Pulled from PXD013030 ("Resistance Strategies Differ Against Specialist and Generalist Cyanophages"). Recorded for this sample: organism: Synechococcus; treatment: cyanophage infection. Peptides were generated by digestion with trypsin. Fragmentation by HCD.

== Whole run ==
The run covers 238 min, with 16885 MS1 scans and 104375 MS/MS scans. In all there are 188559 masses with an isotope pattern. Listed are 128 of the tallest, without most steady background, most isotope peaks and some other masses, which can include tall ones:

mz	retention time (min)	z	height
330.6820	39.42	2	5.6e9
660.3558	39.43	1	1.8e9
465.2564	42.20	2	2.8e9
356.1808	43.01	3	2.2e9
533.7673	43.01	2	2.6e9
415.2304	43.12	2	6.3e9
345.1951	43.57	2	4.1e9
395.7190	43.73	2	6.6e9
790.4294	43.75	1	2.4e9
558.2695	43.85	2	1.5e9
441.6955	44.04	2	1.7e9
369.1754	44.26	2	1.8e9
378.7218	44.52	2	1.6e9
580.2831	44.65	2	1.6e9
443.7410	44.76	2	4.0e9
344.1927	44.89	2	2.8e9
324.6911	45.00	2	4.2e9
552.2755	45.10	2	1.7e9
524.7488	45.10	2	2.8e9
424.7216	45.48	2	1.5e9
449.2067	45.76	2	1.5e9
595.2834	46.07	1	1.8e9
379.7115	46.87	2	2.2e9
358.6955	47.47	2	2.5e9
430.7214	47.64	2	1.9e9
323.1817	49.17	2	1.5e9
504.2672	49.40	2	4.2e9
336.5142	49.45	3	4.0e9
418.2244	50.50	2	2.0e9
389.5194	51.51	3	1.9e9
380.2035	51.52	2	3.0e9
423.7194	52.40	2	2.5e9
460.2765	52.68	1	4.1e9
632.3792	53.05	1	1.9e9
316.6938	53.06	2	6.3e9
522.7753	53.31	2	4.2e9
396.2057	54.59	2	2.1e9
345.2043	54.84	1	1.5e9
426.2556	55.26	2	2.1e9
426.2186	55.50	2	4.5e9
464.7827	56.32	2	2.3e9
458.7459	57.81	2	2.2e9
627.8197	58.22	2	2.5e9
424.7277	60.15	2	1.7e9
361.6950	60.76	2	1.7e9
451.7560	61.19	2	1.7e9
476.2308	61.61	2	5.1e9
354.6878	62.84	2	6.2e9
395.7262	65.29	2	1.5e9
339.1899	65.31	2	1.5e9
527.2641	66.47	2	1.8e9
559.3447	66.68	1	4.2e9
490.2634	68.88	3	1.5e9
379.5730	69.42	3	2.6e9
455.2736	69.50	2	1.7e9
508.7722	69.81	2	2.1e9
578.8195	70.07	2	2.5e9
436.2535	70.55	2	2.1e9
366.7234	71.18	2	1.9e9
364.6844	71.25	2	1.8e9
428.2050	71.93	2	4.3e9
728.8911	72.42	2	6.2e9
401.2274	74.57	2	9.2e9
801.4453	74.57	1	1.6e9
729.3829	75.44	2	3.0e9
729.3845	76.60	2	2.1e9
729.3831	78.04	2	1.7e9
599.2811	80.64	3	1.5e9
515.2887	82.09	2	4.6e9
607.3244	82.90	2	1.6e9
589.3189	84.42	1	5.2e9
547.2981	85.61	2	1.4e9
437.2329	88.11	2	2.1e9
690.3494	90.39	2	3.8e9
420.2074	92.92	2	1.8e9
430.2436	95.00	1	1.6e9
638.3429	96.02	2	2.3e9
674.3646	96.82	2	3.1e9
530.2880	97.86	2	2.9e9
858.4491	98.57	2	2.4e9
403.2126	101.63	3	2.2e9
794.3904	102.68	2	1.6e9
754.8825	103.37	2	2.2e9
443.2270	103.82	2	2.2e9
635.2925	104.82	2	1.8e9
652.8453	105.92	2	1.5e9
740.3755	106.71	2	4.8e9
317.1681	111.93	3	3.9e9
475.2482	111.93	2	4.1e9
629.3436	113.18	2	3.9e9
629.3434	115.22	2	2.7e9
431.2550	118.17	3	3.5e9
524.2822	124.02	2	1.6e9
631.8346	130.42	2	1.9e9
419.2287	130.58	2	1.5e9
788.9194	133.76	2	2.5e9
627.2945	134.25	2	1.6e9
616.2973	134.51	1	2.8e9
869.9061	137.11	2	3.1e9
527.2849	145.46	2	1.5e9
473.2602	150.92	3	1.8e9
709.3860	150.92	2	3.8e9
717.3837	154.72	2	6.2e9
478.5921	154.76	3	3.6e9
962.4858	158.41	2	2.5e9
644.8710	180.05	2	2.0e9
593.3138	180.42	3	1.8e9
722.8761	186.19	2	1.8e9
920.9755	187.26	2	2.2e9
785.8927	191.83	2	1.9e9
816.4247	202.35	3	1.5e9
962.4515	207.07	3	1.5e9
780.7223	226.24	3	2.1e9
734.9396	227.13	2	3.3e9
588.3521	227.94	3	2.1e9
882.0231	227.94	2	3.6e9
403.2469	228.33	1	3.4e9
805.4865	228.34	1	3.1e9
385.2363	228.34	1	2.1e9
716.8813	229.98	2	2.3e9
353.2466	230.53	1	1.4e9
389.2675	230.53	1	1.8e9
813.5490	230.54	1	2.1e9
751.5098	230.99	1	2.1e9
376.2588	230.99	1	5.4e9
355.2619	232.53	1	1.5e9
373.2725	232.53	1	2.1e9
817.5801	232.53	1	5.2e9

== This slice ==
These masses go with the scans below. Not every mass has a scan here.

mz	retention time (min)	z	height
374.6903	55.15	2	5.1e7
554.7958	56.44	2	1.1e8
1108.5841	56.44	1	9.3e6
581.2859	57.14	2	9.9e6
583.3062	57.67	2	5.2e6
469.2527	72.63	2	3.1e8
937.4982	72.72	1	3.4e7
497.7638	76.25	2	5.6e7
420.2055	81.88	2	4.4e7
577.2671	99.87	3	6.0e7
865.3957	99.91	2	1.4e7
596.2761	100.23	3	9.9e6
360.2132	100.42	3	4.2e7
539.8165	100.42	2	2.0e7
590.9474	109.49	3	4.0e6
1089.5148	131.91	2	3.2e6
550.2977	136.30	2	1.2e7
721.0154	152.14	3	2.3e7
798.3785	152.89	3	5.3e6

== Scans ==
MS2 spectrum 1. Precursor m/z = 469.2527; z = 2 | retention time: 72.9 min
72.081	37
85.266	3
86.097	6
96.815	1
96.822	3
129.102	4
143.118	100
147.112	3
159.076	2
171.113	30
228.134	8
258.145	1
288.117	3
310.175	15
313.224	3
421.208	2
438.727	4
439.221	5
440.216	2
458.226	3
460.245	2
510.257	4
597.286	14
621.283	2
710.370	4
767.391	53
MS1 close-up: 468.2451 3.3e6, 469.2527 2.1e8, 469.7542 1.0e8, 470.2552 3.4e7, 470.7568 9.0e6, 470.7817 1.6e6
Ion assignments: 147.112 y1+, 310.175 y2+, 439.221 y3+, 510.257 y4+, 597.286 y5+, 710.370 y6+, 767.391 y7+, 171.113 b2+, 228.134 b3+, 129.102 y1-H2O+, 421.208 y3-H2O+, 143.118 a2+, 460.245 precursor-H2O++, 159.076 internal SA, 258.145 internal GLS, 288.117 internal SAE, 72.081 Imm-V, 86.097 Imm-L/I
First choice: AVGLSAEYK - 99%

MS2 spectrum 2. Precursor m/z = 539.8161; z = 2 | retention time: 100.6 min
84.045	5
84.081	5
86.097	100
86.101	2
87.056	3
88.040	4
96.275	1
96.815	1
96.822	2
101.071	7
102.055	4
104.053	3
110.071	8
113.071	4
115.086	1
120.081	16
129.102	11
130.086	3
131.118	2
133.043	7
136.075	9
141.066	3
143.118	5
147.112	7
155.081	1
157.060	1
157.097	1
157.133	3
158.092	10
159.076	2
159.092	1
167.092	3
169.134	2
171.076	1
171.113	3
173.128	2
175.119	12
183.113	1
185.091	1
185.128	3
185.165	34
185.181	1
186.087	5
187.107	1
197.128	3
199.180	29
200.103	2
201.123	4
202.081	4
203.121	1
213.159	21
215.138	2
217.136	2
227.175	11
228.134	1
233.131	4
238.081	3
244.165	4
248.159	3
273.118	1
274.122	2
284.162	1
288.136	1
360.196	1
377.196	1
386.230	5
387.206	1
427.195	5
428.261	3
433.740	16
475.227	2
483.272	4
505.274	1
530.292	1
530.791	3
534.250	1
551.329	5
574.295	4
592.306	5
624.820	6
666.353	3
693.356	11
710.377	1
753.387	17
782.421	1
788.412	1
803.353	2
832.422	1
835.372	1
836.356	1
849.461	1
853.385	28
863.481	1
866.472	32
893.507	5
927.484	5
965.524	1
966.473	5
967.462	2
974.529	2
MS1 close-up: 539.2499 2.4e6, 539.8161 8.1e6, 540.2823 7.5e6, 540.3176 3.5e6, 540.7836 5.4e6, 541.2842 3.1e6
Ion assignments: 175.119 y1+, 551.329 y4+, 666.353 y5+, 753.387 y6+, 377.196 y6++, 866.472 y7+, 433.740 y7++, 483.272 y8++, 213.159 b2+, 158.092 y1-NH3+, 185.165 a2+, 173.128 internal LS-CO, 183.113 internal LS-H2O, 201.123 internal LS, 84.081 Imm-K-NH3, 86.097 Imm-L/I, 88.040 Imm-D, 120.081 Imm-F
First choice: LVLSDTFKR - 99%

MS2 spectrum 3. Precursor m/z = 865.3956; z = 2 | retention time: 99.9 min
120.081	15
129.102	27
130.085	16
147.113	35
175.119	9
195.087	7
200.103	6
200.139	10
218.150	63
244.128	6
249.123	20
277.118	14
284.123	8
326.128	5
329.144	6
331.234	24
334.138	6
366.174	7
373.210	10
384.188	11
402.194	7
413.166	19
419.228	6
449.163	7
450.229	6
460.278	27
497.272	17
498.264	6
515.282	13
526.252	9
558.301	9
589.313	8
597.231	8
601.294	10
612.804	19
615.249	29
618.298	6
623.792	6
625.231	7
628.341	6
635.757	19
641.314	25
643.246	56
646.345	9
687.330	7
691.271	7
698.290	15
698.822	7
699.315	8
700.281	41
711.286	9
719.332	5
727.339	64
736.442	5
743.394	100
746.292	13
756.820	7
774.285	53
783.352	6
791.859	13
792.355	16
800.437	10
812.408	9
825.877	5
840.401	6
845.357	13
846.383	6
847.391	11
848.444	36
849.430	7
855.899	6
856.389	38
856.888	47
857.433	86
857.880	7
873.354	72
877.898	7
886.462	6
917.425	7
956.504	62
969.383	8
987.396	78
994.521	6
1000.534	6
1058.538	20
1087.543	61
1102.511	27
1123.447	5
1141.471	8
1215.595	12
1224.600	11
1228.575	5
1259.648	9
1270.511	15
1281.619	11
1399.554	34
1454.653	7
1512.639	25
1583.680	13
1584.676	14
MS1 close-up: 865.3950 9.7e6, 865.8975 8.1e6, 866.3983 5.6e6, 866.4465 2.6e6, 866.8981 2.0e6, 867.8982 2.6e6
Ion assignments: 147.113 y1+, 218.150 y2+, 331.234 y3+, 460.278 y4+, 589.313 y5+, 646.345 y6+, 743.394 y7+, 857.433 y8+, 956.504 y9+, 1087.543 y10+, 1224.600 y11+, 612.804 y11++, 1281.619 y12+, 641.314 y12++, 698.822 y13++, 727.339 y14++, 791.859 y15++, 277.118 b2+, 334.138 b3+, 449.163 b4+, 643.246 b6+, 774.285 b7+, 873.354 b8+, 987.396 b9+, 1141.471 b11+, 1270.511 b12+, 635.757 b12++, 1399.554 b13+, 700.281 b13++, 1512.639 b14+, 756.820 b14++, 1583.680 b15+, 129.102 y1-H2O+, 130.085 y1-NH3+, 200.139 y2-H2O+, 840.401 y8-NH3+, 625.231 b6-H2O+, 969.383 b9-H2O+, 691.271 b13-H2O++, 249.123 a2+, 615.249 a6+, 746.292 a7+, 845.357 a8+, 856.389 precursor-H2O++, 856.888 precursor-NH3++, 195.087 internal GH, 284.123 internal PGE, 326.128 internal GHM, 413.166 internal PGEE, 526.252 internal PGEEI, 120.081 Imm-F, 792.355 y15++ isotope, 1584.676 b15+ isotope
First choice: FEGDGHMVNPGEEIAK - 99%

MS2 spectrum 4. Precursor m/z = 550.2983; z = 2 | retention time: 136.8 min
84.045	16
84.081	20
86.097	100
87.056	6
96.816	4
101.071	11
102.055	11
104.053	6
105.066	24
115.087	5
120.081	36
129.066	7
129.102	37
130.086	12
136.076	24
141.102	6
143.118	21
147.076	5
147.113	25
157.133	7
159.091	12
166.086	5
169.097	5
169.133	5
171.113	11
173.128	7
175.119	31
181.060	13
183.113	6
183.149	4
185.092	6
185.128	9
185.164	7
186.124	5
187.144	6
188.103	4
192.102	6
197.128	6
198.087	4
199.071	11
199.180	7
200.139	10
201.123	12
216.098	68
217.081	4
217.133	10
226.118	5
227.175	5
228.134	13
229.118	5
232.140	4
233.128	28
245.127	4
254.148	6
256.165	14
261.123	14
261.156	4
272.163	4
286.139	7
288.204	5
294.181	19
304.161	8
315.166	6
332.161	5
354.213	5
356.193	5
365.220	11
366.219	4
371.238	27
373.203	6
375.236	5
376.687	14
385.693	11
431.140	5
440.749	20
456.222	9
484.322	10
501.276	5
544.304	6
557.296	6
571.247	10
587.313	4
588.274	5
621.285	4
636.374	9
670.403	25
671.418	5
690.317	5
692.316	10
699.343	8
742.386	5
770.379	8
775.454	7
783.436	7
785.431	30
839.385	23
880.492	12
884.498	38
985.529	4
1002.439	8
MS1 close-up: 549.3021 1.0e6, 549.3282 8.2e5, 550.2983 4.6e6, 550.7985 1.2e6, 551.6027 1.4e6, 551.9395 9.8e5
Ion assignments: 175.119 y1+, 371.238 y3+, 484.322 y4+, 670.403 y5+, 785.431 y6+, 884.498 y7+, 216.098 b2+, 315.166 b3+, 354.213 y3-NH3+, 198.087 b2-H2O+, 199.071 b2-NH3+, 188.103 a2+, 84.045 Imm-Q-NH3, 86.097 Imm-L/I, 101.071 Imm-Q, 159.091 Imm-W
First choice: SQVDWIPVR - 99%

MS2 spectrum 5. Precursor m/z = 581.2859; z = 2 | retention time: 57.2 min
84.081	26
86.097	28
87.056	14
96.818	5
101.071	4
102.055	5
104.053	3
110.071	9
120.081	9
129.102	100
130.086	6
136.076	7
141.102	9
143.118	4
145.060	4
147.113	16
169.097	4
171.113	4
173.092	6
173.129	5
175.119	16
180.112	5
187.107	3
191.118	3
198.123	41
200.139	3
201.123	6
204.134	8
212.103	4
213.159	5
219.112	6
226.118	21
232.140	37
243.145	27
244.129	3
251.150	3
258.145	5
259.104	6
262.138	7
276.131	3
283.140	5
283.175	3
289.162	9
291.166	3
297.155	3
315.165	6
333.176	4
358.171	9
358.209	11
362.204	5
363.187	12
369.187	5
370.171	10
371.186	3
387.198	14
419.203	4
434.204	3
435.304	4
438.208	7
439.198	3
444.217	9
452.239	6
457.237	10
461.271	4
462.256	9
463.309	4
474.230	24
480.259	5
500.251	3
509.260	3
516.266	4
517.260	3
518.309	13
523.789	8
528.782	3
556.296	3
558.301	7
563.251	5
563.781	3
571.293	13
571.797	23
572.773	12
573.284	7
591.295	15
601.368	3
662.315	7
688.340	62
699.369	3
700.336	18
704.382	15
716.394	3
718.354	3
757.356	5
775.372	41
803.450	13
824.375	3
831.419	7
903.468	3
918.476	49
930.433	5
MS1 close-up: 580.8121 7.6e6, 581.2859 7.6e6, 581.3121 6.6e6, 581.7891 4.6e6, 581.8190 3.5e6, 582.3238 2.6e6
Ion assignments: 175.119 y1+, 232.140 y2+, 444.217 y4+, 591.295 y5+, 688.340 y6+, 775.372 y7+, 903.468 y8+, 452.239 y8++, 509.260 y9++, 145.060 b2+, 259.104 b3+, 387.198 b4+, 474.230 b5+, 718.354 b7+, 930.433 b9+, 573.284 y5-H2O+, 757.356 y7-H2O+, 500.251 y9-H2O++, 369.187 b4-H2O+, 370.171 b4-NH3+, 700.336 b7-H2O+, 572.773 precursor-NH3++, 84.081 Imm-K-NH3, 87.056 Imm-N, 120.081 Imm-F
First choice: SGNKSPFPDGR - 99%

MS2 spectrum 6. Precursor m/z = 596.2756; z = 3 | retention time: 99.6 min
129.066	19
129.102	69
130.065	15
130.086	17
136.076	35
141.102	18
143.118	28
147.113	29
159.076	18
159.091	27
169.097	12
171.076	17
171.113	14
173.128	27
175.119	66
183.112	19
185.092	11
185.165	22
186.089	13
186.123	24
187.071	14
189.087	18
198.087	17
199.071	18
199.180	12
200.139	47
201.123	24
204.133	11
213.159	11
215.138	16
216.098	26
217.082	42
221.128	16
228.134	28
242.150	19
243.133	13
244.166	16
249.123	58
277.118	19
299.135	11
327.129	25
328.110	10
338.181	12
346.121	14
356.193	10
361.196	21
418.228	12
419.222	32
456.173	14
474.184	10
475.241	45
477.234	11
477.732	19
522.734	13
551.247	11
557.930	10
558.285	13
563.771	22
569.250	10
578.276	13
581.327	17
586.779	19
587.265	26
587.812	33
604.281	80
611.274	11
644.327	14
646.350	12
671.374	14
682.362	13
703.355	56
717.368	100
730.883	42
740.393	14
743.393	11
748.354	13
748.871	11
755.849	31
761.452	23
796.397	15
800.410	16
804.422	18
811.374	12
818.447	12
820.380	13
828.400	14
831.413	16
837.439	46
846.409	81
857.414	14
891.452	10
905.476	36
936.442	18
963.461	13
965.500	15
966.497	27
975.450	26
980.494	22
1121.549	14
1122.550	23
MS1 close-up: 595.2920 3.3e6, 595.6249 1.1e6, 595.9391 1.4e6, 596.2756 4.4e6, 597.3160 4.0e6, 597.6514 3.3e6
Ion assignments: 147.113 y1+, 646.350 y5+, 703.355 y6+, 800.410 y7+, 755.849 y14++, 820.380 y15++, 277.118 b2+, 129.102 y1-H2O+, 130.086 y1-NH3+, 200.139 y2-H2O+, 201.123 y2-NH3+, 563.771 y10-H2O++, 811.374 y15-H2O++, 249.123 a2+
First choice: FEGDGHMVNPGEE[Carbamidomethyl]IAK - 15%; else FEGDGHMVNPGE[Carbamidomethyl]EIAK - 15%
The doubt is over which residue is modified.

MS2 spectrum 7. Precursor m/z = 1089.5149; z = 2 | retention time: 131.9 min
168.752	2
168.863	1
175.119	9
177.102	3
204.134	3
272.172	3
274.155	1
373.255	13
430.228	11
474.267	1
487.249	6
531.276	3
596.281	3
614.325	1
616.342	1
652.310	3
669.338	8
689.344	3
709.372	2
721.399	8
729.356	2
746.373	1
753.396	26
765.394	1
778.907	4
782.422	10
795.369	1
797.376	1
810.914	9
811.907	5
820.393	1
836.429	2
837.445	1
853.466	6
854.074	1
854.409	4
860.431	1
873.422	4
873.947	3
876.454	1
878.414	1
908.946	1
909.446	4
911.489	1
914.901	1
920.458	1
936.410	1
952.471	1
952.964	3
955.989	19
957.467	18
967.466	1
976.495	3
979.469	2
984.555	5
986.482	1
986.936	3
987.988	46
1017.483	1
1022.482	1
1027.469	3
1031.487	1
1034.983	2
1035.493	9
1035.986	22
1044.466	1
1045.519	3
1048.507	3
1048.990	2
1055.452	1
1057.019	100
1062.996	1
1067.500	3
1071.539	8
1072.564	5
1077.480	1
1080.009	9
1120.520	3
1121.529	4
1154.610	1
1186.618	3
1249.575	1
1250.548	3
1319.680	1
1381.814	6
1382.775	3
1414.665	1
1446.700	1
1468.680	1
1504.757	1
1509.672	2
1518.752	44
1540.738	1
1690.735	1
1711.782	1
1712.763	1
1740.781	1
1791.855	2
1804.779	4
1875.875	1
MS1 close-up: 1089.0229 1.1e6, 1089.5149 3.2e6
Ion assignments: 175.119 y1+, 373.255 y3+, 616.342 y6+, 876.454 y8+, 1186.618 y11+, 753.396 y13++, 810.914 y14++, 952.471 y17++, 987.988 y18++, 1414.665 b13+, 1804.779 b17+, 721.399 y13-CH4SO++, 778.907 y14-CH4SO++, 955.989 y18-CH4SO++, 979.469 y18-NH3++, 1740.781 b17-CH4SO+, 1057.019 precursor-CH4SO++, 1080.009 precursor-H2O++, 952.964 y17++ isotope
First choice: SDAPADDYRNPVLM[Oxidation]AGDVVR isolated at M+1 - 99%

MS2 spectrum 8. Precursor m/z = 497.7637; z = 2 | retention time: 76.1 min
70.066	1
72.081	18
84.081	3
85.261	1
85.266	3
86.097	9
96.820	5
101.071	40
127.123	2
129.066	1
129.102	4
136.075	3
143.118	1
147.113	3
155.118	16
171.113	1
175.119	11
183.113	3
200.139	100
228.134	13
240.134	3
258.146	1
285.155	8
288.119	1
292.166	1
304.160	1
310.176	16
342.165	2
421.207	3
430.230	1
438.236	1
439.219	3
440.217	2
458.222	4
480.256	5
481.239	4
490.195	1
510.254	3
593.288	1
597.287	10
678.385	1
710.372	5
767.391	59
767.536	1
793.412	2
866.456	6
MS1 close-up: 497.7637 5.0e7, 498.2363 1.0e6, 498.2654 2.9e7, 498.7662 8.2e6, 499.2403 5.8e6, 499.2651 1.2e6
Against scan 1, the neutral mass is about 57.02 Da heavier. Recurring here: scan 1's y1+, y2+, y3+, y4+, y5+, y6+ and y7+. Shifted by that mass: scan 1's b2+ to 228.134, b3+ to 285.155.
Ion assignments: 147.113 y1+, 310.176 y2+, 439.219 y3+, 510.254 y4+, 597.287 y5+, 710.372 y6+, 767.391 y7+, 866.456 y8+, 129.066 b1+, 228.134 b2+, 285.155 b3+, 129.102 y1-H2O+, 292.166 y2-H2O+, 421.207 y3-H2O+, 101.071 a1+, 200.139 a2+, 143.118 internal GL-CO, 171.113 internal GL, 240.134 internal GLS-H2O, 258.146 internal GLS, 288.119 internal SAE, 72.081 Imm-V, 84.081 Imm-K-NH3, 86.097 Imm-L/I, 136.075 Imm-Y
First choice: [Carbamidomethyl]-AVGLSAEYK - 85%

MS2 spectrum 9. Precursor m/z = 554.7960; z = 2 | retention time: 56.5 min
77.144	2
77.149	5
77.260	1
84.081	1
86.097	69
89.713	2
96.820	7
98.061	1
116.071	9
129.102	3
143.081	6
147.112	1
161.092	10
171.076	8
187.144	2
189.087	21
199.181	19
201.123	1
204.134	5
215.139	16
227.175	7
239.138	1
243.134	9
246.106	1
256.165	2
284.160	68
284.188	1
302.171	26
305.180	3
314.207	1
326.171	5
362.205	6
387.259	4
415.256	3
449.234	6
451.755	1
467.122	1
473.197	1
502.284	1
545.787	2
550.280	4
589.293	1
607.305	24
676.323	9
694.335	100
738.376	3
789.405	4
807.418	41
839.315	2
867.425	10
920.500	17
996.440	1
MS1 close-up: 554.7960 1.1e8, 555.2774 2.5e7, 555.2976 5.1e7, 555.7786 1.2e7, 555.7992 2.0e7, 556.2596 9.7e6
Ion assignments: 147.112 y1+, 204.134 y2+, 305.180 y3+, 362.205 y4+, 449.234 y5+, 550.280 y6+, 607.305 y7+, 694.335 y8+, 807.418 y9+, 920.500 y10+, 189.087 b2+, 302.171 b3+, 415.256 b4+, 502.284 b5+, 129.102 y1-H2O+, 589.293 y7-H2O+, 676.323 y8-H2O+, 789.405 y9-H2O+, 451.755 y10-H2O++, 171.076 b2-H2O+, 284.160 b3-H2O+, 161.092 a2+, 387.259 a4+, 545.787 precursor-H2O++, 187.144 internal TL-CO, 199.181 internal LI-CO, 201.123 internal IS, 215.139 internal TL, 227.175 internal LI, 246.106 internal SGT, 314.207 internal LIS, 84.081 Imm-K-NH3, 86.097 Imm-L/I
First choice: STLISGTSGTGK - 99%

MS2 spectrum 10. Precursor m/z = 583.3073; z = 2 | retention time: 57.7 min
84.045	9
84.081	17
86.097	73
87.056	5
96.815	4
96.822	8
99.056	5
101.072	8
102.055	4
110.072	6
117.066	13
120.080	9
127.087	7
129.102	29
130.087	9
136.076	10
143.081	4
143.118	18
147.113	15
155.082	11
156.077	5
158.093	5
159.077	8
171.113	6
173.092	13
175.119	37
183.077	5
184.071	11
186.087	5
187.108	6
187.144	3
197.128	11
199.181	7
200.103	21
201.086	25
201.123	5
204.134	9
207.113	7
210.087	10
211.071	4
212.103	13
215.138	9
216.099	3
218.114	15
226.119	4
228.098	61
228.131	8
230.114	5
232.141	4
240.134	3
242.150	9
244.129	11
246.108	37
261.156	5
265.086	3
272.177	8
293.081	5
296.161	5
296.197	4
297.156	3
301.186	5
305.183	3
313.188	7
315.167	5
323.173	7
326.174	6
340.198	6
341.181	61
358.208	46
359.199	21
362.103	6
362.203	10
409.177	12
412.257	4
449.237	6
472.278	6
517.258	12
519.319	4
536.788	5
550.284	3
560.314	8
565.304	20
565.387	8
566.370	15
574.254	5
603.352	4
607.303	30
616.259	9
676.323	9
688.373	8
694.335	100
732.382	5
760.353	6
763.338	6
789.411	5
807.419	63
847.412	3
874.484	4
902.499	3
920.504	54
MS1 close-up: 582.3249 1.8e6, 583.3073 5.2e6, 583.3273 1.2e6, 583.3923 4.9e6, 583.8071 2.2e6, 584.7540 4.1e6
Against scan 9, this peptide measures about 57.02 Da heavier. Recurring here: scan 9's y3+, y4+, y5+, y6+, y7+, y8+, y9+ and y10+. Shifted by that mass: that scan's b2+ to 246.108, b4+ to 472.278.
Ion assignments: 147.113 y1+, 204.134 y2+, 305.183 y3+, 362.203 y4+, 449.237 y5+, 550.284 y6+, 607.303 y7+, 694.335 y8+, 807.419 y9+, 920.504 y10+, 246.108 b2+, 472.278 b4+, 129.102 y1-H2O+, 130.087 y1-NH3+, 187.108 y2-NH3+, 676.323 y8-H2O+, 789.411 y9-H2O+, 902.499 y10-H2O+, 228.098 b2-H2O+, 341.181 b3-H2O+, 117.066 a1+, 218.114 a2+, 159.077 internal GT, 187.144 internal TL-CO, 197.128 internal TL-H2O, 201.123 internal IS, 215.138 internal TL, 216.099 internal GTG, 84.081 Imm-K-NH3, 86.097 Imm-L/I
First choice: [Carbamidomethyl]-STLISGTSGTGK - 70%

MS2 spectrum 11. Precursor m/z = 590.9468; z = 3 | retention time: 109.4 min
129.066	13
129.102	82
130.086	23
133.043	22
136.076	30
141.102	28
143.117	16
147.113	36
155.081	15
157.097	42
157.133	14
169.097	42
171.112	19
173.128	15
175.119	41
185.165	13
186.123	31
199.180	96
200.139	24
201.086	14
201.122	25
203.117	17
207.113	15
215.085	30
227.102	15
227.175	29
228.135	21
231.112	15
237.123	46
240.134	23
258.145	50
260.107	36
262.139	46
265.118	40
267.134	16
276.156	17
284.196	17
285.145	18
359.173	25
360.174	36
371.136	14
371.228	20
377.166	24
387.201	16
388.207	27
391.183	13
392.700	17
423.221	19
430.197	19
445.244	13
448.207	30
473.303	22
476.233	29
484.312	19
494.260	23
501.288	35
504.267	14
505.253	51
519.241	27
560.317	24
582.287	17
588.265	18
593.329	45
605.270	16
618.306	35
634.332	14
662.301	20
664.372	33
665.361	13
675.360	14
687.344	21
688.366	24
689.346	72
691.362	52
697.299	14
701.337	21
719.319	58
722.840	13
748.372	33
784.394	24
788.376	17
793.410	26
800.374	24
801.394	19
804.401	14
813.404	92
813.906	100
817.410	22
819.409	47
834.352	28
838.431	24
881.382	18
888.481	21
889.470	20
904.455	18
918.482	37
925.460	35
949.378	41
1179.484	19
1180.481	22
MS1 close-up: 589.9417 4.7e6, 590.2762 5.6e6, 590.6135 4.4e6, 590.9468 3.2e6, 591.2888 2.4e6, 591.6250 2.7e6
Ion assignments: 147.113 y1+, 276.156 y2+, 391.183 y3+, 504.267 y4+, 618.306 y5+, 689.346 y6+, 817.410 y7+, 169.097 b2+, 494.260 b5+, 593.329 b6+, 664.372 b7+, 793.410 b8+, 129.102 y1-H2O+, 130.086 y1-NH3+, 258.145 y2-H2O+, 800.374 y7-NH3+, 141.102 a2+, 133.043 Imm-C(cam)
First choice: APPEVVAEC[Carbamidomethyl]QANLDEK isolated at M+1 - 85%; else APPEVVAEC[Carbamidomethyl]Q[Deamidated]ANLDEK - 5%
The extra dalton could be deamidation or an isotope peak.

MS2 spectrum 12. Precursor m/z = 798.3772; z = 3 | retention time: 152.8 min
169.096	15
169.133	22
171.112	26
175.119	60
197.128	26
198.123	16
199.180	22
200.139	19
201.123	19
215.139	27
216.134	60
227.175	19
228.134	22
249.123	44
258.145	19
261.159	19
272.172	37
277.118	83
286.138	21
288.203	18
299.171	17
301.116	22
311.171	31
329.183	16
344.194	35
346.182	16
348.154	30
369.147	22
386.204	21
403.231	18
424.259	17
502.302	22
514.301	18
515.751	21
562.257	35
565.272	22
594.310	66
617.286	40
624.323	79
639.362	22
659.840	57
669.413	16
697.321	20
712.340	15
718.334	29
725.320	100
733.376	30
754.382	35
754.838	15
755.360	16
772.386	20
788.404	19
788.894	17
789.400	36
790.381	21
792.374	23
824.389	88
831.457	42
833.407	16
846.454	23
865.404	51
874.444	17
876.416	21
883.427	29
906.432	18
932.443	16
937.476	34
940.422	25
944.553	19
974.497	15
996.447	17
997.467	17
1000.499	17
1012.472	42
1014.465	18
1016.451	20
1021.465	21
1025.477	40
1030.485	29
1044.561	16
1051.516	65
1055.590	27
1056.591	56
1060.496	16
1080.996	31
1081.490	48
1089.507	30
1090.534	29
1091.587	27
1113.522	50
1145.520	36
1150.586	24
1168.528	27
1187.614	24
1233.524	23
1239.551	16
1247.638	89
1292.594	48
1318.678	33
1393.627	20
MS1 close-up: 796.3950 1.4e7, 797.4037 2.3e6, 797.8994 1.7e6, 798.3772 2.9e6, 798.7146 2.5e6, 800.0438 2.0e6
Ion assignments: 403.231 y3+, 502.302 y4+, 639.362 y5+, 754.382 y6+, 883.427 y7+, 1030.485 y8+, 515.751 y8++, 1145.520 y9+, 1292.594 y10+, 1393.627 y11+, 697.321 y11++, 754.838 y12++, 940.422 y15++, 1025.477 y17++, 1089.507 y18++, 216.134 b2+, 344.194 b3+, 514.301 b5+, 772.386 b7+, 1000.499 b9+, 258.145 y2-NH3+, 386.204 y3-NH3+, 865.404 y7-H2O+, 1012.472 y8-H2O+, 1080.996 y18-NH3++, 198.123 b2-H2O+, 755.360 b7-NH3+, 792.374 precursor-H2O+++, 299.171 internal QGL, 1081.490 y18-NH3++ isotope
First choice: SKQGLEELDTFDFEDHVQQK - 99%

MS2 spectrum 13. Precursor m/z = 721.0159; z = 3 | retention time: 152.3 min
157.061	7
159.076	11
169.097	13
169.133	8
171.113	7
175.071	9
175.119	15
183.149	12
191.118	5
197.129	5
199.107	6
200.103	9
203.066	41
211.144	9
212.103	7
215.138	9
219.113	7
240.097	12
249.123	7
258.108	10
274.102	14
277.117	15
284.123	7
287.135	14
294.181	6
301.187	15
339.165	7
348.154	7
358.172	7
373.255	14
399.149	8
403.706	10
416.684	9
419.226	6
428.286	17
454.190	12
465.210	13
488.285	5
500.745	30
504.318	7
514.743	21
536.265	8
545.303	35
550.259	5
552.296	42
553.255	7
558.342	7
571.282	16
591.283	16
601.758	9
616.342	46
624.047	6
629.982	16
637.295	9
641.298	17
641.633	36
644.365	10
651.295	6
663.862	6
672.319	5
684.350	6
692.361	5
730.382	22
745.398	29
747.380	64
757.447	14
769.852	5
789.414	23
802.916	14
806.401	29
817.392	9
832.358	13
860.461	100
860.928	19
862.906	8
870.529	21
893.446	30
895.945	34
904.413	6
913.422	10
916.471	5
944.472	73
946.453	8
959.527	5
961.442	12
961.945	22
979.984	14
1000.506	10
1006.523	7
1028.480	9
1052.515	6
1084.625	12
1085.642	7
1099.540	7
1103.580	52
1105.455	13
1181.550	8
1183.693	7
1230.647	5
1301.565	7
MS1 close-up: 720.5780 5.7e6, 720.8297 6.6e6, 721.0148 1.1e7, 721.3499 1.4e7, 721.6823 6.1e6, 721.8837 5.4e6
Ion assignments: 175.119 y1+, 373.255 y3+, 488.285 y4+, 545.303 y5+, 616.342 y6+, 747.380 y7+, 860.461 y8+, 959.527 y9+, 663.862 y12++, 745.398 y13++, 802.916 y14++, 895.945 y16++, 944.472 y17++, 629.982 y17+++, 979.984 y18++, 203.066 b2+, 274.102 b3+, 1105.455 b10+, 601.758 b11++, 1301.565 b12+, 651.295 b12++, 175.071 a2+, 284.123 internal DAP, 399.149 internal PADD
First choice: SDAPADDYRNPVLMAGDVVR - 99%

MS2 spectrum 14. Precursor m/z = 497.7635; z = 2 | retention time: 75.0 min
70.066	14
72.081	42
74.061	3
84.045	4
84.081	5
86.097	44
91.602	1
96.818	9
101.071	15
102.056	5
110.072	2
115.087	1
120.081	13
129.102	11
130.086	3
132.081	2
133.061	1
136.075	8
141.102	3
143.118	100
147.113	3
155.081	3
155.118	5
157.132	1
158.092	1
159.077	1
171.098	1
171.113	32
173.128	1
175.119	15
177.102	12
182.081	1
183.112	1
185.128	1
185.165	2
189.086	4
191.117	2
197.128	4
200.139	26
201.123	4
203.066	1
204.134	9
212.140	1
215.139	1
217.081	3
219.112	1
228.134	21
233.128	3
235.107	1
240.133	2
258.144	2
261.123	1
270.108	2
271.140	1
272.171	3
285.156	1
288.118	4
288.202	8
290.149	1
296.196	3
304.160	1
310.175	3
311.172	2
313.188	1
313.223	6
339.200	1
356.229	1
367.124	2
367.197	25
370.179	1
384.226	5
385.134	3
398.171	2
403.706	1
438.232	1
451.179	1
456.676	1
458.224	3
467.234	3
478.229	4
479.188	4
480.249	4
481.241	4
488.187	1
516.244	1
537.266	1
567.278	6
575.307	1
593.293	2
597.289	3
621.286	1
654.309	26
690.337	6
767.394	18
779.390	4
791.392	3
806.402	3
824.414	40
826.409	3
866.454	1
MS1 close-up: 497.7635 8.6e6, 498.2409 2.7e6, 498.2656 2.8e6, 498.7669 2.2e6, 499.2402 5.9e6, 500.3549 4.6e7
Against scan 1, this peptide measures about 57.02 Da heavier. The peaks in common include that scan's b2+, b3+, y1+ and y2+. Moved by the same mass: that scan's y4+ to 567.278, y5+ to 654.309, y6+ to 767.394, y7+ to 824.414.
Ion assignments: 147.113 y1+, 310.175 y2+, 567.278 y4+, 654.309 y5+, 767.394 y6+, 824.414 y7+, 171.113 b2+, 228.134 b3+, 129.102 y1-H2O+, 130.086 y1-NH3+, 478.229 y3-H2O+, 806.402 y7-H2O+, 403.706 y7-H2O++, 143.118 a2+, 200.139 a3+, 159.077 internal SA, 173.128 internal LS-CO, 183.112 internal LS-H2O, 201.123 internal LS, 240.133 internal GLS-H2O, 258.144 internal GLS, 458.224 internal LSAE[Carbamidomethyl], 72.081 Imm-V, 84.081 Imm-K-NH3, 86.097 Imm-L/I, 136.075 Imm-Y
First choice: AVGLSAE[Carbamidomethyl]YK - 60%

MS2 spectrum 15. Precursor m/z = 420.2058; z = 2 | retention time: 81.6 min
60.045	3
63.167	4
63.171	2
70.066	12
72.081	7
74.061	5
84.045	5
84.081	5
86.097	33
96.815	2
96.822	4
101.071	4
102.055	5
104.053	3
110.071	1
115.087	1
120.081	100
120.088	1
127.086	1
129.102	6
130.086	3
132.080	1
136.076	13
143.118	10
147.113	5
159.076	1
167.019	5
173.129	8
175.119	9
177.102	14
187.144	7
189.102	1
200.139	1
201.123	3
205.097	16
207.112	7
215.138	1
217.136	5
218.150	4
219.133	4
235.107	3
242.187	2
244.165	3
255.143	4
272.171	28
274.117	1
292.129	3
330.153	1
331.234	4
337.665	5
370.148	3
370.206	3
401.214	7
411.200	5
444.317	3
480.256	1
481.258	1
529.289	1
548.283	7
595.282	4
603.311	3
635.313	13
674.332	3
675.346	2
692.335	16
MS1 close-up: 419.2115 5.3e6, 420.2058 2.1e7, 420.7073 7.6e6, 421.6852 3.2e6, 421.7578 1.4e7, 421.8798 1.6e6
Ion assignments: 175.119 y1+, 272.171 y2+, 401.214 y3+, 548.283 y4+, 635.313 y5+, 692.335 y6+, 205.097 b2+, 292.129 b3+, 255.143 y2-NH3+, 337.665 y6-H2O++, 274.117 b3-H2O+, 177.102 a2+, 411.200 precursor-H2O++, 207.112 internal SF-CO, 235.107 internal SF, 60.045 Imm-S, 70.066 Imm-P, 84.045 Imm-E-H2O, 102.055 Imm-E, 120.081 Imm-F
First choice: FGSFEPR - 99%

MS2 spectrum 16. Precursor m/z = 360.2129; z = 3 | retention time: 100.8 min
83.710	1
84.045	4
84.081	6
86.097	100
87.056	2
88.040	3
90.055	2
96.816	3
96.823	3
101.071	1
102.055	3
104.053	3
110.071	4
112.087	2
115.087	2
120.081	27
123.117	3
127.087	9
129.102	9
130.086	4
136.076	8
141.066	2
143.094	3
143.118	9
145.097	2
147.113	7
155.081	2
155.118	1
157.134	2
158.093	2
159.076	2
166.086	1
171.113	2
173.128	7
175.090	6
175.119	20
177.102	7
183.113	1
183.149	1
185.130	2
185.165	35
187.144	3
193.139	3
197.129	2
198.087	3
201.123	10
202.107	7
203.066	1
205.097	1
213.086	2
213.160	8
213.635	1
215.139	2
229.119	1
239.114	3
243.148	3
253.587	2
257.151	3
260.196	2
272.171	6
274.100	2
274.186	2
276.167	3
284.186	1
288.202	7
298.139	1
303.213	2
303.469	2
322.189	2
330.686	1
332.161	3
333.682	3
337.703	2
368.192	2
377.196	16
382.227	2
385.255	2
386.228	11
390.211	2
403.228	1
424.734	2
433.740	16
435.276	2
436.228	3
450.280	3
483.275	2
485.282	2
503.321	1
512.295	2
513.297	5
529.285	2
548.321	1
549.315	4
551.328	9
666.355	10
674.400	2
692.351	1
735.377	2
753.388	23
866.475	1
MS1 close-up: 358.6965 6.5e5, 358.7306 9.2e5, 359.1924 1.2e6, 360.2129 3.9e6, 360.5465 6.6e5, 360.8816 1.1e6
The same neutral mass as scan 2, at another charge and at about the same time. The peaks in common include scan 2's y1+, y4+, y5+, y6+, y6++, y7+, y7++ and y8++.
Ion assignments: 175.119 y1+, 303.213 y2+, 450.280 y3+, 551.328 y4+, 276.167 y4++, 666.355 y5+, 333.682 y5++, 753.388 y6+, 377.196 y6++, 866.475 y7+, 433.740 y7++, 483.275 y8++, 213.160 b2+, 158.093 y1-NH3+, 735.377 y6-H2O+, 368.192 y6-H2O++, 424.734 y7-H2O++, 185.165 a2+, 173.128 internal LS-CO, 183.113 internal LS-H2O, 201.123 internal LS, 203.066 internal SD, 84.081 Imm-K-NH3, 86.097 Imm-L/I, 88.040 Imm-D, 112.087 Imm-R-NH3, 120.081 Imm-F
First choice: LVLSDTFKR - 99%

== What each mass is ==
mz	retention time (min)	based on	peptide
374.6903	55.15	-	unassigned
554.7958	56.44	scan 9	STLISGTSGTGK
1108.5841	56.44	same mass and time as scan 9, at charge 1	STLISGTSGTGK
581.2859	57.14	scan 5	SGNKSPFPDGR
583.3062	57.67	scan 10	[Carbamidomethyl]-STLISGTSGTGK (uncertain)
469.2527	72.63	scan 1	AVGLSAEYK
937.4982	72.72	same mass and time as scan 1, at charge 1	AVGLSAEYK
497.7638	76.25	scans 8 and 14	[Carbamidomethyl]-AVGLSAEYK
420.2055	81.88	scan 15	FGSFEPR
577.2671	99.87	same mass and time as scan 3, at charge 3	FEGDGHMVNPGEEIAK
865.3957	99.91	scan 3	FEGDGHMVNPGEEIAK
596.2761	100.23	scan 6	FEGDGHMVNPGEE[Carbamidomethyl]IAK (only a guess)
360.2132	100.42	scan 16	LVLSDTFKR
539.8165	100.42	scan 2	LVLSDTFKR
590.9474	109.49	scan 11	APPEVVAEC[Carbamidomethyl]QANLDEK isolated at M+1
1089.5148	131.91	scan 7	SDAPADDYRNPVLM[Oxidation]AGDVVR isolated at M+1
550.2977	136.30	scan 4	SQVDWIPVR
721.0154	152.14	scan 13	SDAPADDYRNPVLMAGDVVR
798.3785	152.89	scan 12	SKQGLEELDTFDFEDHVQQK